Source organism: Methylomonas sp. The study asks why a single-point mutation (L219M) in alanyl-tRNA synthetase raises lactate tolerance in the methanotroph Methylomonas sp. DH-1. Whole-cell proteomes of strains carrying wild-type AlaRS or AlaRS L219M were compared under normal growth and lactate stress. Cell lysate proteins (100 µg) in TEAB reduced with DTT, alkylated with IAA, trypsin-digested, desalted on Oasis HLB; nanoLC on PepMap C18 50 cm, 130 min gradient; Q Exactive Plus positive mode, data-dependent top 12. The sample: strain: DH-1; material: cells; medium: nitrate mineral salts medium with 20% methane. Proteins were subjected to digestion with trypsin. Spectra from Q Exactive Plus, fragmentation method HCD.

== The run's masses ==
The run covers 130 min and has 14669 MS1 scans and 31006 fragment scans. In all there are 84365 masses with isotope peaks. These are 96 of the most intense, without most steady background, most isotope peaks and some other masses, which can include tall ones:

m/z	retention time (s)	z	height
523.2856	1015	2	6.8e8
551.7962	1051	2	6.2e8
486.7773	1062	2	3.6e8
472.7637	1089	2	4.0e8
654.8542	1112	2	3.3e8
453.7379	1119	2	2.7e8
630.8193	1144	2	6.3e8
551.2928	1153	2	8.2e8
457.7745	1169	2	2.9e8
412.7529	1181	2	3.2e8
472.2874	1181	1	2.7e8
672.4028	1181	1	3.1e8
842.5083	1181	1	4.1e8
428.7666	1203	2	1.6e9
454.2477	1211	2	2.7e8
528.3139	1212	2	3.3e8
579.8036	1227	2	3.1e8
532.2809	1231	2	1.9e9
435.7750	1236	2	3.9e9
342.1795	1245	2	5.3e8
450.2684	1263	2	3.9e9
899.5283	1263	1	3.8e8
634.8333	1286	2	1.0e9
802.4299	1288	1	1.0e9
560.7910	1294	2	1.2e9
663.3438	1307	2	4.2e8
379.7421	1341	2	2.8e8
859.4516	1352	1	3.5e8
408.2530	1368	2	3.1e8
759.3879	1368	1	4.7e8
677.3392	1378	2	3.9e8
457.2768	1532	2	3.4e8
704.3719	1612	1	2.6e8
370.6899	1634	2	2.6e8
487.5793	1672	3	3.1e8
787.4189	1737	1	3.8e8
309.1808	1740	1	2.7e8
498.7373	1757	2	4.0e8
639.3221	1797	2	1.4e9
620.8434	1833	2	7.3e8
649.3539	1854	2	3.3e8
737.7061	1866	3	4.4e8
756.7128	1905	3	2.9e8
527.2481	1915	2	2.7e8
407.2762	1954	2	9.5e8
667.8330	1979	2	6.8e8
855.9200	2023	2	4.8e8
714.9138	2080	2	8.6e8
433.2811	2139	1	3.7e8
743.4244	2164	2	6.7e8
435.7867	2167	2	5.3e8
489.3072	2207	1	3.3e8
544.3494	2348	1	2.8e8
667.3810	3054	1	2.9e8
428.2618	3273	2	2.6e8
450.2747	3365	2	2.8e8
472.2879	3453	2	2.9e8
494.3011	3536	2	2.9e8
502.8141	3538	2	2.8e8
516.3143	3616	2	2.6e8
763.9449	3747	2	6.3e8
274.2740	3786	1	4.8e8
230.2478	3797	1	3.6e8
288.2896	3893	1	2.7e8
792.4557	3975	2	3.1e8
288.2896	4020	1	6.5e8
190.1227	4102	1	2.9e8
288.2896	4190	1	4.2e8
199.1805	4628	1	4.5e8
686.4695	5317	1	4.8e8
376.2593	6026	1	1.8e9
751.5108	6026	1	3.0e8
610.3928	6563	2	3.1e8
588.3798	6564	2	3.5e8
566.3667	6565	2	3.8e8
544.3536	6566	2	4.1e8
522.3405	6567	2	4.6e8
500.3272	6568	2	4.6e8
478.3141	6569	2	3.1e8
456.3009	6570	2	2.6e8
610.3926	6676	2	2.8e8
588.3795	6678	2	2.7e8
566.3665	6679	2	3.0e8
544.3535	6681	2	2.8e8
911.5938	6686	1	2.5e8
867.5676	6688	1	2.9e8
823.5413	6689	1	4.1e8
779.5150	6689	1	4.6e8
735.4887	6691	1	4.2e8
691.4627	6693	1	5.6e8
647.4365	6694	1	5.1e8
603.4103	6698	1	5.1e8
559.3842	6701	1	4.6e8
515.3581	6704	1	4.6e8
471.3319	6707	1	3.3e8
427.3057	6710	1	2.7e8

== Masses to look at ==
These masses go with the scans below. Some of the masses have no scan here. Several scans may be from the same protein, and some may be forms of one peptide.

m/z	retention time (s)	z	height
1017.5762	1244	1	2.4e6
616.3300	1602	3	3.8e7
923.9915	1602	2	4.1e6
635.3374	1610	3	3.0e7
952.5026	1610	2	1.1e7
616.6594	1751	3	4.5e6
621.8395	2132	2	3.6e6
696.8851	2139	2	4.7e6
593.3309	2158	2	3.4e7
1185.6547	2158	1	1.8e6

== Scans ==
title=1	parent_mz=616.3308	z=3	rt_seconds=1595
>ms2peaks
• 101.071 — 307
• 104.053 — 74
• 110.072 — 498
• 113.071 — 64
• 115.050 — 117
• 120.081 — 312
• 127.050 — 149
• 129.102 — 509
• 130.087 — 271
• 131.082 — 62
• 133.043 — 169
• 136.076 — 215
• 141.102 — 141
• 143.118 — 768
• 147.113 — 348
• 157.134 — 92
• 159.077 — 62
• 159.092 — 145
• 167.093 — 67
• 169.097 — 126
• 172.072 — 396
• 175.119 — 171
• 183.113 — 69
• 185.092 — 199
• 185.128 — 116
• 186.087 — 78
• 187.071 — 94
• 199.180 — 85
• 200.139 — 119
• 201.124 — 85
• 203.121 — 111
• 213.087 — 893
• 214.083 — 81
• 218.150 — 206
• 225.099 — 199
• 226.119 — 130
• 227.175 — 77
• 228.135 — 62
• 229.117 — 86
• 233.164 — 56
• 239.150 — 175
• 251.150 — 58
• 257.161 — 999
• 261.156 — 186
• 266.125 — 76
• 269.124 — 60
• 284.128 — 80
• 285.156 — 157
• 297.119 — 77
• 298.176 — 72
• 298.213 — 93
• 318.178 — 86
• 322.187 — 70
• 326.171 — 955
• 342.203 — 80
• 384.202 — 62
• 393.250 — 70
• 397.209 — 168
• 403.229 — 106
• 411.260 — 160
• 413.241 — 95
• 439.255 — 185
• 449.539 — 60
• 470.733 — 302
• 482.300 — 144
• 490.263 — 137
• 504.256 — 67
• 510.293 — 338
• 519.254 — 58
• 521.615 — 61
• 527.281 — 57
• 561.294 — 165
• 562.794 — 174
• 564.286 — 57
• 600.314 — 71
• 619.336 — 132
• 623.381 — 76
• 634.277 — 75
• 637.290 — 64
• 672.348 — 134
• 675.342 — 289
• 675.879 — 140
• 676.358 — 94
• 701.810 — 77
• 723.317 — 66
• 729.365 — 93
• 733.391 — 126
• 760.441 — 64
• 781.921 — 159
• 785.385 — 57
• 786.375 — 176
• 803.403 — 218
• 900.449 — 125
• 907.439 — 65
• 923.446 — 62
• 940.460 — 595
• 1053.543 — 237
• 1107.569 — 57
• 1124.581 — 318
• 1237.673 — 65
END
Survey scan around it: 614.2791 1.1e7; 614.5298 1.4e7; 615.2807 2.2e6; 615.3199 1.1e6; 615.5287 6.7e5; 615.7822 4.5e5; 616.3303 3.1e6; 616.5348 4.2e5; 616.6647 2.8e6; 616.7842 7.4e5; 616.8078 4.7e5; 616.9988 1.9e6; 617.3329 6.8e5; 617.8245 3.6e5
Peptide: GGGIPDLIAIHQNASGQAK 99%
Fragment ions:
imm. Q 101.071
imm. H 110.072
b2 115.050
y1-H2O 129.102
y1-NH3 130.087
y1 147.113
b3 172.072
y2-H2O 200.139
y2-NH3 201.124
y2 218.150
GGI internal 228.135
a4 257.161
b4 285.156
LIA internal 298.213
AIH internal 322.187
IPD internal 326.171
DLI internal 342.203
y4 403.229
DLIA internal 413.241
IPDL internal 439.255
y9^2+ 470.733
y5 490.263
PDLIA internal 510.293
y10^2+ 527.281
y6 561.294
y11^2+ 562.794
y12^2+ 619.336
PDLIAI internal 623.381
y7 675.342
y13^2+ 675.879
y14^2+ 733.391
y15^2+ 781.921
y8-H2O 785.385
y8-NH3 786.375
y8 803.403
y9 940.460
y10 1053.543
y11 1124.581
y12 1237.673

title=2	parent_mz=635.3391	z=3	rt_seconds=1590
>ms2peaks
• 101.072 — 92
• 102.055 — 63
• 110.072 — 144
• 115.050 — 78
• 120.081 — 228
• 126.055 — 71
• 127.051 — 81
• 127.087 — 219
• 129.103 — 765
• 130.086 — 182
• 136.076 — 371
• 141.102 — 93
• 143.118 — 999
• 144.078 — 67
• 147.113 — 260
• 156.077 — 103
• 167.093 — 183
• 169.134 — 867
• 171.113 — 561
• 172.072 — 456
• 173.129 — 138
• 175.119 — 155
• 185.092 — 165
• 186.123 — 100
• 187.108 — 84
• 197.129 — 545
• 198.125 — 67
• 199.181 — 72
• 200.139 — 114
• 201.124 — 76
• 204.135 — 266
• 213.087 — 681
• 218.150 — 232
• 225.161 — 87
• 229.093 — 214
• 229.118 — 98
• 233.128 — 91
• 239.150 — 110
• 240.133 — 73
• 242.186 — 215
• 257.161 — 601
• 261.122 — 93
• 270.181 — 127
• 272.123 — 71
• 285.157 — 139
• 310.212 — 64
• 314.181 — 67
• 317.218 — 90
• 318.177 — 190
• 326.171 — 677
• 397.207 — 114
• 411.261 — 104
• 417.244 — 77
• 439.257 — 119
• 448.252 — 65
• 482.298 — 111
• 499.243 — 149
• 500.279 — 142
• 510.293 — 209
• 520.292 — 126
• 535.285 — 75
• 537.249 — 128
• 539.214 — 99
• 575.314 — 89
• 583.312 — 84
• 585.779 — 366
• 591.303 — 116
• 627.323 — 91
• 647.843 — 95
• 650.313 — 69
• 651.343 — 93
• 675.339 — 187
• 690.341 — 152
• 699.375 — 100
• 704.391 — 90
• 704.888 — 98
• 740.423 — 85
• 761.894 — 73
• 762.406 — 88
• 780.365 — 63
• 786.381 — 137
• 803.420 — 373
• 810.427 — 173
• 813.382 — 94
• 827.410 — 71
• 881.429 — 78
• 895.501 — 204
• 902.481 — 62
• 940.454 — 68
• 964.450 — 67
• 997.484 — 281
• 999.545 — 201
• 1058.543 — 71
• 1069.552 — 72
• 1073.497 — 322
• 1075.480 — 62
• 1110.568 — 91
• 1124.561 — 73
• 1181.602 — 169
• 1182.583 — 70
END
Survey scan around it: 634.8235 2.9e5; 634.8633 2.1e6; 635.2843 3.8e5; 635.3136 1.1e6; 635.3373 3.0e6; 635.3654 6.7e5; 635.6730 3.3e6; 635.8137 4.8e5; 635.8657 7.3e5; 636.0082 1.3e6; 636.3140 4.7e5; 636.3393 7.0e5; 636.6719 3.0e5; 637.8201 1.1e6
Against scan 1, this peptide measures about 57.02 Da heavier. The peaks in common include that scan's b2, b3, b4, y1, y2 and y7. Moved by the same mass, divided by the ion's charge: scan 1's y9 to 997.484, y9^2+ to 499.243, y10 to 1110.568, y11 to 1181.602, y11^2+ to 591.303.
Peptide: GGGIPDLIAIH(+57.02)QNASGQAK 75%; or anything else 25%
Fragment ions:
imm. Q 101.072
imm. H 110.072
b2 115.050
y1-H2O 129.103
y1-NH3 130.086
a3 144.078
y1 147.113
b3 172.072
y2-H2O 200.139
y2-NH3 201.124
y2 218.150
a4 257.161
b4 285.157
y9^2+ 499.243
y11^2+ 591.303
y12^2+ 647.843
y7 675.339
b14-NH3^2+ 699.375
y13^2+ 704.391
y13^2+ iso1 704.888
y14^2+ 761.894
y8-NH3 786.381
y15^2+ 810.427
y9 997.484
y10 1110.568
y11 1181.602

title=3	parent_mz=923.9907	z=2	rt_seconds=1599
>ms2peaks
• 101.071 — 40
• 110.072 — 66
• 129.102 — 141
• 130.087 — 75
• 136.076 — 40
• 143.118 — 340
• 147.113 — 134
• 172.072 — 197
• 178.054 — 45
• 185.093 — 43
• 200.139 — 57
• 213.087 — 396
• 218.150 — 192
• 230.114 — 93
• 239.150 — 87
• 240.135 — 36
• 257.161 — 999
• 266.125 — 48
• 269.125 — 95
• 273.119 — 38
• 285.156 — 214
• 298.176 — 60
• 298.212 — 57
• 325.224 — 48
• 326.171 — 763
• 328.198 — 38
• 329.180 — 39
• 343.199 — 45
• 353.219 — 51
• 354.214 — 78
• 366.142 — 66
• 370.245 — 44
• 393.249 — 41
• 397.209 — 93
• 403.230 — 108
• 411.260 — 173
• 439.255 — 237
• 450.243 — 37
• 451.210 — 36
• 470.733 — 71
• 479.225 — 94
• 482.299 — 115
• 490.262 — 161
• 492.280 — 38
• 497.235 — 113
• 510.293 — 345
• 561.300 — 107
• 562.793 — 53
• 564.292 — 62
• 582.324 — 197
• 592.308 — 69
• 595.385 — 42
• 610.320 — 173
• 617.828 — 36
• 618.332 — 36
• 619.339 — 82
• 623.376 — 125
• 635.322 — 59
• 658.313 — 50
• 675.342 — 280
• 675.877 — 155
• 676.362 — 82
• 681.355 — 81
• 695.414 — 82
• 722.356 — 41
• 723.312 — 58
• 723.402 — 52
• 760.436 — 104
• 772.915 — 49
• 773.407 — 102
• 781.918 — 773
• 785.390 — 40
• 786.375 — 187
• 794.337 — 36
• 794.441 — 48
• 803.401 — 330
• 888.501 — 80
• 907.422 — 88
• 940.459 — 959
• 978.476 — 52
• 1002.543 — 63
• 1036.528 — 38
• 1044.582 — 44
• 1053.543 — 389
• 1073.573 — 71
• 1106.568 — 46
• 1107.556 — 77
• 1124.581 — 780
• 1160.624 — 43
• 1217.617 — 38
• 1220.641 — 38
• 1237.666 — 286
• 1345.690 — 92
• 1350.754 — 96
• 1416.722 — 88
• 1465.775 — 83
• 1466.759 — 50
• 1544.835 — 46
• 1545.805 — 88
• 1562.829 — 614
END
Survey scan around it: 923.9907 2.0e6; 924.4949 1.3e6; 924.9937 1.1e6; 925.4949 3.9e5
Same neutral mass as scan 1, in a different charge state and at about the same time. Recurring here: that scan's y9^2+, y10, y11, y11^2+, y12, y12^2+, y13^2+ and y15^2+.
Peptide: GGGIPDLIAIHQNASGQAK 99%
Fragment ions:
imm. Q 101.071
imm. H 110.072
y1-H2O 129.102
y1-NH3 130.087
y1 147.113
b3 172.072
PD-CO internal 185.093
y2-H2O 200.139
PD internal 213.087
y2 218.150
a4 257.161
HQ internal 266.125
NAS internal 273.119
b4 285.156
LIA internal 298.212
IPD internal 326.171
y3-H2O 328.198
y3-NH3 329.180
y4 403.230
IPDL internal 439.255
AIHQ internal 450.243
y9^2+ 470.733
b6-H2O 479.225
y5 490.262
b6 497.235
PDLIA internal 510.293
y6 561.300
y11^2+ 562.793
a7 582.324
b7-H2O 592.308
b7 610.320
y12^2+ 619.339
PDLIAI internal 623.376
y7-NH3 658.313
y7 675.342
y13^2+ 675.877
b8 723.402
y15-H2O^2+ 772.915
y15-NH3^2+ 773.407
y15^2+ 781.918
y8-H2O 785.390
y8-NH3 786.375
b9 794.441
y8 803.401
y9 940.459
b11 1044.582
y10 1053.543
y11-H2O 1106.568
y11-NH3 1107.556
y11 1124.581
y12-NH3 1220.641
y12 1237.666
y13 1350.754
y14 1465.775
y15-NH3 1545.805
y15 1562.829

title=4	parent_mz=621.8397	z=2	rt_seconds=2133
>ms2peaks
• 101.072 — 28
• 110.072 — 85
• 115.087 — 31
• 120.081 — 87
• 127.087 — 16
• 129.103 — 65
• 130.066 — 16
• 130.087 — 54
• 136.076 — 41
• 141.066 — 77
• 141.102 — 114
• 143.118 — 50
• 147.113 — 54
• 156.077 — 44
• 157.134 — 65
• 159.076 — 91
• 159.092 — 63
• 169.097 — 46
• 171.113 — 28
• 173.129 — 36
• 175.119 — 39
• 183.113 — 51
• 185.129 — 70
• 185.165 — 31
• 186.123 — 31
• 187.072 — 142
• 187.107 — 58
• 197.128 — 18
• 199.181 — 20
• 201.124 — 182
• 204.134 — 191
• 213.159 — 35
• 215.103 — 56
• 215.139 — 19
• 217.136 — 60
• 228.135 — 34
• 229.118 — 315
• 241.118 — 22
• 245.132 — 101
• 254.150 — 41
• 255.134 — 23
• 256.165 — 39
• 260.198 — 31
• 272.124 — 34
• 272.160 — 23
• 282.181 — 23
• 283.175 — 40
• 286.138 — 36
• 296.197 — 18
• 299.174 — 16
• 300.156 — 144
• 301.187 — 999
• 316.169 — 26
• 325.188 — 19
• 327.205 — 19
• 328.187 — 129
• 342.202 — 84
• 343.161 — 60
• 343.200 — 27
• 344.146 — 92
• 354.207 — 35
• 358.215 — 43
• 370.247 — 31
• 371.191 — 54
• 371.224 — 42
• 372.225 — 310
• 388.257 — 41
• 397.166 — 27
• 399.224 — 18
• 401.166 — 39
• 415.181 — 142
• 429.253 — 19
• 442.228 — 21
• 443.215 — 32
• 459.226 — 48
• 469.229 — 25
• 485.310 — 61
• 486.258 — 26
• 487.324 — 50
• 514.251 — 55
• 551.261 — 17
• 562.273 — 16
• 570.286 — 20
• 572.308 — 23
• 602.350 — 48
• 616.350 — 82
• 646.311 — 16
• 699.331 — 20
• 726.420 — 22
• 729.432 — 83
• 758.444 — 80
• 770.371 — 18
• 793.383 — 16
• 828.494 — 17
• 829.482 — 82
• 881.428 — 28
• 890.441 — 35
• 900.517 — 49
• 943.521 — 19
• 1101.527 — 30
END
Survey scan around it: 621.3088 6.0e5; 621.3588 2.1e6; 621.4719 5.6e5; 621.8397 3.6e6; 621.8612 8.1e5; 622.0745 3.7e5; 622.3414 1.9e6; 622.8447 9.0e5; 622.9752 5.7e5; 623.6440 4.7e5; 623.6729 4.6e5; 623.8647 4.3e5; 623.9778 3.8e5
Peptide: unknown

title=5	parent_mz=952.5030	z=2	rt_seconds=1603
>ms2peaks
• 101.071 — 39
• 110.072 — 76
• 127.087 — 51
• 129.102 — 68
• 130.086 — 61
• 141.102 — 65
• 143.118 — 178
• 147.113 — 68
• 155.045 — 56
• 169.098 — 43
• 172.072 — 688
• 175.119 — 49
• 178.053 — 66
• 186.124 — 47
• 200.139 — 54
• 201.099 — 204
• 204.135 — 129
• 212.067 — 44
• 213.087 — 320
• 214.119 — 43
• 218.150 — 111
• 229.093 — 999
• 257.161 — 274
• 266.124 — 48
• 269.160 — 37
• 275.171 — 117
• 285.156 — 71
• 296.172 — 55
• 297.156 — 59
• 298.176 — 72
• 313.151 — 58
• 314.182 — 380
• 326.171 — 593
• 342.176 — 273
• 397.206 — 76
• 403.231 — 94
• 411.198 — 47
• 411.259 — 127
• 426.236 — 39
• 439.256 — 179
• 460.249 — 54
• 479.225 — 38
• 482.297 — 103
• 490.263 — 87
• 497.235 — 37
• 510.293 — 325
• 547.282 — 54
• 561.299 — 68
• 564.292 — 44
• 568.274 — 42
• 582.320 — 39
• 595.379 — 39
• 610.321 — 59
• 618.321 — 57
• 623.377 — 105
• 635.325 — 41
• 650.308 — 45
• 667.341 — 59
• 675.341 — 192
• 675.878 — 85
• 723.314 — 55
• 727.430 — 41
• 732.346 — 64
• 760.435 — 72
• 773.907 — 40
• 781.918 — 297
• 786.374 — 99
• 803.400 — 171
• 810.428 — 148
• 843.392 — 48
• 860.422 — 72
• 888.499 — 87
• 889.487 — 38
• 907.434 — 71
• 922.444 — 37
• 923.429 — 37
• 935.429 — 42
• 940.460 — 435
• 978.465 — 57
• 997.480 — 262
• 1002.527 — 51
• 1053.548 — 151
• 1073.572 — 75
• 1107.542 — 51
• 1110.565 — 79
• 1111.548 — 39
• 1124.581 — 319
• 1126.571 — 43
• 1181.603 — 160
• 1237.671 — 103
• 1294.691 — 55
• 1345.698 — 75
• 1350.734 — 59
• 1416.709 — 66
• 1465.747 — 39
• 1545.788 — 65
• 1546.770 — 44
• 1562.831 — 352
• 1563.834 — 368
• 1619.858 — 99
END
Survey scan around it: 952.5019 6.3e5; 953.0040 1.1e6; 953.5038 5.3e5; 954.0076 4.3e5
Relative to scan 1, the neutral mass is about 57.02 Da heavier. Recurring here: that scan's y7, y8, y9, y10, y11, y12, y13^2+ and y15^2+. Moved by the same mass: scan 1's b2 to 172.072, b3 to 229.093, b4 to 342.176.
Peptide: (+57.02)-GGGIPDLIAIHQNASGQAK 75%; or anything else 25%
Fragment ions:
imm. Q 101.071
imm. H 110.072
y1-H2O 129.102
y1-NH3 130.086
y1 147.113
b2 172.072
y2-H2O 200.139
a3 201.099
PD internal 213.087
y2 218.150
b3 229.093
HQ internal 266.124
a4 314.182
IPD internal 326.171
b4 342.176
y4 403.231
IPDL internal 439.256
y5 490.263
PDLIA internal 510.293
y6 561.299
PDLIAI internal 623.377
b7 667.341
y7 675.341
y13^2+ 675.878
y15^2+ 781.918
y8-NH3 786.374
y8 803.400
y9-H2O 922.444
y9-NH3 923.429
y9 940.460
y10 1053.548
y11 1124.581
y12 1237.671
y15 1562.831
y15 iso1 1563.834

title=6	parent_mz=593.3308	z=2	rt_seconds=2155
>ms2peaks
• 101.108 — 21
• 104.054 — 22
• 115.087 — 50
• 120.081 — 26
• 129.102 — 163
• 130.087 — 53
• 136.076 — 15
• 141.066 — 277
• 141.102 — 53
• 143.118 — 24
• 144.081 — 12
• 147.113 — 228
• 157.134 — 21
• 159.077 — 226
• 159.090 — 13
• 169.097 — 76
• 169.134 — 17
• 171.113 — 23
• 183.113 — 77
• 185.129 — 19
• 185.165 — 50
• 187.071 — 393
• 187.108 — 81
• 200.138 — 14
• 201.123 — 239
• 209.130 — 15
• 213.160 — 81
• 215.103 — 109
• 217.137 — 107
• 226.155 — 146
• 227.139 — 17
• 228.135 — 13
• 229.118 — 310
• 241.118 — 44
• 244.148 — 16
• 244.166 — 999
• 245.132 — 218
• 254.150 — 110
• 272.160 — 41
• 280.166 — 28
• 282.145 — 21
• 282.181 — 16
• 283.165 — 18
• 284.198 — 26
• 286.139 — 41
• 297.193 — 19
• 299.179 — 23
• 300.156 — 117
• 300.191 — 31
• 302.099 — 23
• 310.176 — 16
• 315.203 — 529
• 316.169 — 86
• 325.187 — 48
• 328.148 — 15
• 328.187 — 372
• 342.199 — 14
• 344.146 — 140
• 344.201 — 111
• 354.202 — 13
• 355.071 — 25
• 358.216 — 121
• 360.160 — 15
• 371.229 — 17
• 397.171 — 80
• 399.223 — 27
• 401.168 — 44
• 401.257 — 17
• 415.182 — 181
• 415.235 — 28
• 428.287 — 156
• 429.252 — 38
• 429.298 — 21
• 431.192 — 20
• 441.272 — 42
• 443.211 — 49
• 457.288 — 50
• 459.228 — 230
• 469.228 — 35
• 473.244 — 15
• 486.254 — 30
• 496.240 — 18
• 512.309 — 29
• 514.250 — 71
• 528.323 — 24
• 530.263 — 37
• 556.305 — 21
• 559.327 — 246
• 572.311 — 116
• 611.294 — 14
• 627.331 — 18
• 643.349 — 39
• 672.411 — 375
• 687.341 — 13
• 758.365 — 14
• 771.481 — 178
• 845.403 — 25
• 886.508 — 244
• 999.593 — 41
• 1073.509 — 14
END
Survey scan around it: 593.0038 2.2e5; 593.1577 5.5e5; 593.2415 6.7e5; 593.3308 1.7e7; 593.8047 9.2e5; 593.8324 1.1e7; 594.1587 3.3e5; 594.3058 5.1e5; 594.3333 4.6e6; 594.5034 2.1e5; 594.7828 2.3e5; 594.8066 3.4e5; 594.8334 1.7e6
Peptide: ADLDVIMIAPK 99%
Fragment ions:
imm. K 101.108
imm. M 104.054
y1-H2O 129.102
y1-NH3 130.087
AP-CO internal 141.102
y1 147.113
IA-CO internal 157.134
a2 159.077
AP internal 169.097
IA internal 185.129
VI-CO internal 185.165
b2 187.071
DV-CO internal 187.108
DL-CO internal 201.123
VI internal 213.160
DV internal 215.103
IM-CO internal 217.137
y2-H2O 226.155
y2-NH3 227.139
DL internal 229.118
y2 244.166
IM internal 245.132
a3 272.160
y5^2+ 280.166
b3-H2O 282.145
IAP internal 282.181
y3-H2O 297.193
b3 300.156
y3 315.203
MIA internal 316.169
LDV internal 328.187
DLD internal 344.146
VIM internal 344.201
IMI internal 358.216
b4-H2O 397.171
b4 415.182
y4 428.287
IMIA internal 429.252
LDVI internal 441.272
DLDV internal 443.211
DVIM internal 459.228
a5 486.254
b5-H2O 496.240
b5 514.250
y5 559.327
b6 627.331
y6 672.411
y7 771.481
y8 886.508
y9 999.593

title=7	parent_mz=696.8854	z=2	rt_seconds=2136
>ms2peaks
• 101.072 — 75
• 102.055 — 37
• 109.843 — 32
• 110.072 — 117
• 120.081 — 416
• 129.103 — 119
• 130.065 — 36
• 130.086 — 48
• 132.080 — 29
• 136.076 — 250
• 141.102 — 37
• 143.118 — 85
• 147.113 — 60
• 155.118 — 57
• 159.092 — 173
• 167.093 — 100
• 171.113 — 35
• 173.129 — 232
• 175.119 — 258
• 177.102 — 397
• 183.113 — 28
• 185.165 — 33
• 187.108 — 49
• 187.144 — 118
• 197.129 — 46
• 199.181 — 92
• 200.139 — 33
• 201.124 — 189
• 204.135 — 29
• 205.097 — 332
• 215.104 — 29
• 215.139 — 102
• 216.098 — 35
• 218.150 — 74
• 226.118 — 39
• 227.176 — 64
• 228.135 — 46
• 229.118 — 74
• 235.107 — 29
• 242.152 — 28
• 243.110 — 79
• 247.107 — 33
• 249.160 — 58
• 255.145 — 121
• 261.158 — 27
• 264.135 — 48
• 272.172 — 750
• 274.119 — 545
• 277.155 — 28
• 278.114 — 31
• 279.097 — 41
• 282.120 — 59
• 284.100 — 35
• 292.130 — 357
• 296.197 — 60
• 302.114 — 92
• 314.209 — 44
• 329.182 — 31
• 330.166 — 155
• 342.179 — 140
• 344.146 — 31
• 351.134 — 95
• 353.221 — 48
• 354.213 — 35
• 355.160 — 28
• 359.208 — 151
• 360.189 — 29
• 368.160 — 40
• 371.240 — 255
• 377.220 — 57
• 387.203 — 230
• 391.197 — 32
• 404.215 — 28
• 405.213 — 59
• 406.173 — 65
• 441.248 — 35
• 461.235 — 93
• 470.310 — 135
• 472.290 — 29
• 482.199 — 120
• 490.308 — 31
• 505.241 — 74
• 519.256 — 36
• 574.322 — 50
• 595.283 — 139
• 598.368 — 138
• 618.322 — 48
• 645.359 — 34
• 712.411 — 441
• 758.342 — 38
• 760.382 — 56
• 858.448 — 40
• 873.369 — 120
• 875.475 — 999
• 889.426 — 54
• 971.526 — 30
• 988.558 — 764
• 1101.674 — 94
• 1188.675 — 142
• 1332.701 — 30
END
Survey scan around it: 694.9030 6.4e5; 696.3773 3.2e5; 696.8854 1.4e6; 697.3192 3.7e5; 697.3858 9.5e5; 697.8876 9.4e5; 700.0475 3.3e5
Peptide: GFSILYNQVVPR 99%
Fragment ions:
imm. Q 101.072
imm. F 120.081
imm. Y 136.076
SI-CO internal 173.129
y1 175.119
a2 177.102
SI-H2O internal 183.113
VP internal 197.129
IL-CO internal 199.181
QV-CO internal 200.139
SI internal 201.124
b2 205.097
IL internal 227.176
QV internal 228.135
FS internal 235.107
NQ internal 243.110
LY-CO internal 249.160
y2-NH3 255.145
a3 264.135
y2 272.172
b3-H2O 274.119
LY internal 277.155
YN internal 278.114
b3 292.130
VVP internal 296.197
SIL internal 314.209
NQV internal 342.179
y3-NH3 354.213
y3 371.240
a4 377.220
b4-H2O 387.203
LYN internal 391.197
b4 405.213
YNQ internal 406.173
NQVV internal 441.248
y4 470.310
YNQV internal 505.241
LYNQ internal 519.256
y5 598.368
y6 712.411
y7-NH3 858.448
y7 875.475
y8-NH3 971.526
y8 988.558
y10 1188.675

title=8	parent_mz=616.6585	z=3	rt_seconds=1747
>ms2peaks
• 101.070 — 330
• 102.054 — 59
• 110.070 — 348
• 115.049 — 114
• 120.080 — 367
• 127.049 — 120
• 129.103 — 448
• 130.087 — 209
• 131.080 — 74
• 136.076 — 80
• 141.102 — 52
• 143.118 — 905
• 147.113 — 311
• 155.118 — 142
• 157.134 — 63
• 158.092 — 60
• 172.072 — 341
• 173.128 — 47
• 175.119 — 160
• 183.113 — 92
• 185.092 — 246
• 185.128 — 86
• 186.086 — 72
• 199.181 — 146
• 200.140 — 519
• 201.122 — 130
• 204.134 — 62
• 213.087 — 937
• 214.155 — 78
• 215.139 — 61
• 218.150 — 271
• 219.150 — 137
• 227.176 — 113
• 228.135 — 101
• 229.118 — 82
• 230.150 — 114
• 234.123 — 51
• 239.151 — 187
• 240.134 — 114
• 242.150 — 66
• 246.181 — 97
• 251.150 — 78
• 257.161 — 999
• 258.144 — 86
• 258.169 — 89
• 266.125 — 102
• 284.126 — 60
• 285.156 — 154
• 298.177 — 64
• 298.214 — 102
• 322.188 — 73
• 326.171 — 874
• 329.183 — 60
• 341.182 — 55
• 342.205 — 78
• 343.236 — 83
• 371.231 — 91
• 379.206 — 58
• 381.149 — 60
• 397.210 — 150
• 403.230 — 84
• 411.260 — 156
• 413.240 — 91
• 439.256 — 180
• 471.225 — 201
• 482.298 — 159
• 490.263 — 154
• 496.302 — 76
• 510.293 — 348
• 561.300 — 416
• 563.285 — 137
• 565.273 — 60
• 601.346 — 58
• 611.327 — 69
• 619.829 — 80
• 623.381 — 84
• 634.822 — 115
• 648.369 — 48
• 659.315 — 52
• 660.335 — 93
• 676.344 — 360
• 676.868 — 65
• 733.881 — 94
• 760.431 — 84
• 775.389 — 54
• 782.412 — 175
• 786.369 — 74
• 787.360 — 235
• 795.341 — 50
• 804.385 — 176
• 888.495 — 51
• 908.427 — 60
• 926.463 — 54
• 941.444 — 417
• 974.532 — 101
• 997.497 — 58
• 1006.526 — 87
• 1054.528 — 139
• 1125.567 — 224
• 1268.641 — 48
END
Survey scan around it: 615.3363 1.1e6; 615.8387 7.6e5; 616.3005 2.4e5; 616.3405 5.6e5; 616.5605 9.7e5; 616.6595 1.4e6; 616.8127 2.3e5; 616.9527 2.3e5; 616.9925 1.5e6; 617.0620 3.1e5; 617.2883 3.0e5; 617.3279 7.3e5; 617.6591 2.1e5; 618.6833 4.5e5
Compared with scan 1, this peptide measures about 0.98 Da heavier. The peaks in common include scan 1's b2, b3, b4, y1, y2, y4, y5 and y6. Shifted by that mass, divided by the ion's charge: scan 1's y8 to 804.385, y9 to 941.444, y9^2+ to 471.225, y10 to 1054.528, y11 to 1125.567.
Peptide: GGGIPDLIAIHQN(+0.98)ASGQAK 95%
Fragment ions:
imm. Q 101.070
imm. H 110.070
b2 115.049
y1-H2O 129.103
y1-NH3 130.087
y1 147.113
b3 172.072
y2-H2O 200.140
y2-NH3 201.122
y2 218.150
GGI internal 228.135
a4 257.161
b4 285.156
LIA internal 298.214
AIH internal 322.188
IPD internal 326.171
y3-NH3 329.183
DLI internal 342.205
IHQ internal 379.206
HQN(+0.98) internal 381.149
y4 403.230
DLIA internal 413.240
IPDL internal 439.256
y9^2+ 471.225
y5 490.263
PDLIA internal 510.293
y6 561.300
y11^2+ 563.285
y12^2+ 619.829
PDLIAI internal 623.381
y14^2+ 733.881
y15^2+ 782.412
y8-H2O 786.369
y8-NH3 787.360
y8 804.385
y9 941.444
y10 1054.528
y11 1125.567

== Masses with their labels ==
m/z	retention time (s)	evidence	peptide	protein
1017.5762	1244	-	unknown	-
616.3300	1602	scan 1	GGGIPDLIAIHQNASGQAK	ilvC
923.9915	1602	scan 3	GGGIPDLIAIHQNASGQAK	ilvC
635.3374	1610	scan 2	GGGIPDLIAIH(+57.02)QNASGQAK (uncertain)	ilvC, if the peptide is right
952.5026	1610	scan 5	(+57.02)-GGGIPDLIAIHQNASGQAK (uncertain)	ilvC, if the peptide is right
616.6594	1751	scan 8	GGGIPDLIAIHQN(+0.98)ASGQAK	ilvC
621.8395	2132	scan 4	unknown	-
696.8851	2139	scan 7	GFSILYNQVVPR	ilvC
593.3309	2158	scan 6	ADLDVIMIAPK	ilvC
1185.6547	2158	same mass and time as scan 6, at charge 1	ADLDVIMIAPK	ilvC

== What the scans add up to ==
- Scans 1, 3, 6, 7 and 8: 3 peptides of Ketol-acid reductoisomerase (NADP(+)) (ilvC, A0A291IM97, Methylomonas koyamae). These scans cover residues 108-130 and 143-161 of its 338 residues. Scans 2 and 5 may belong here too.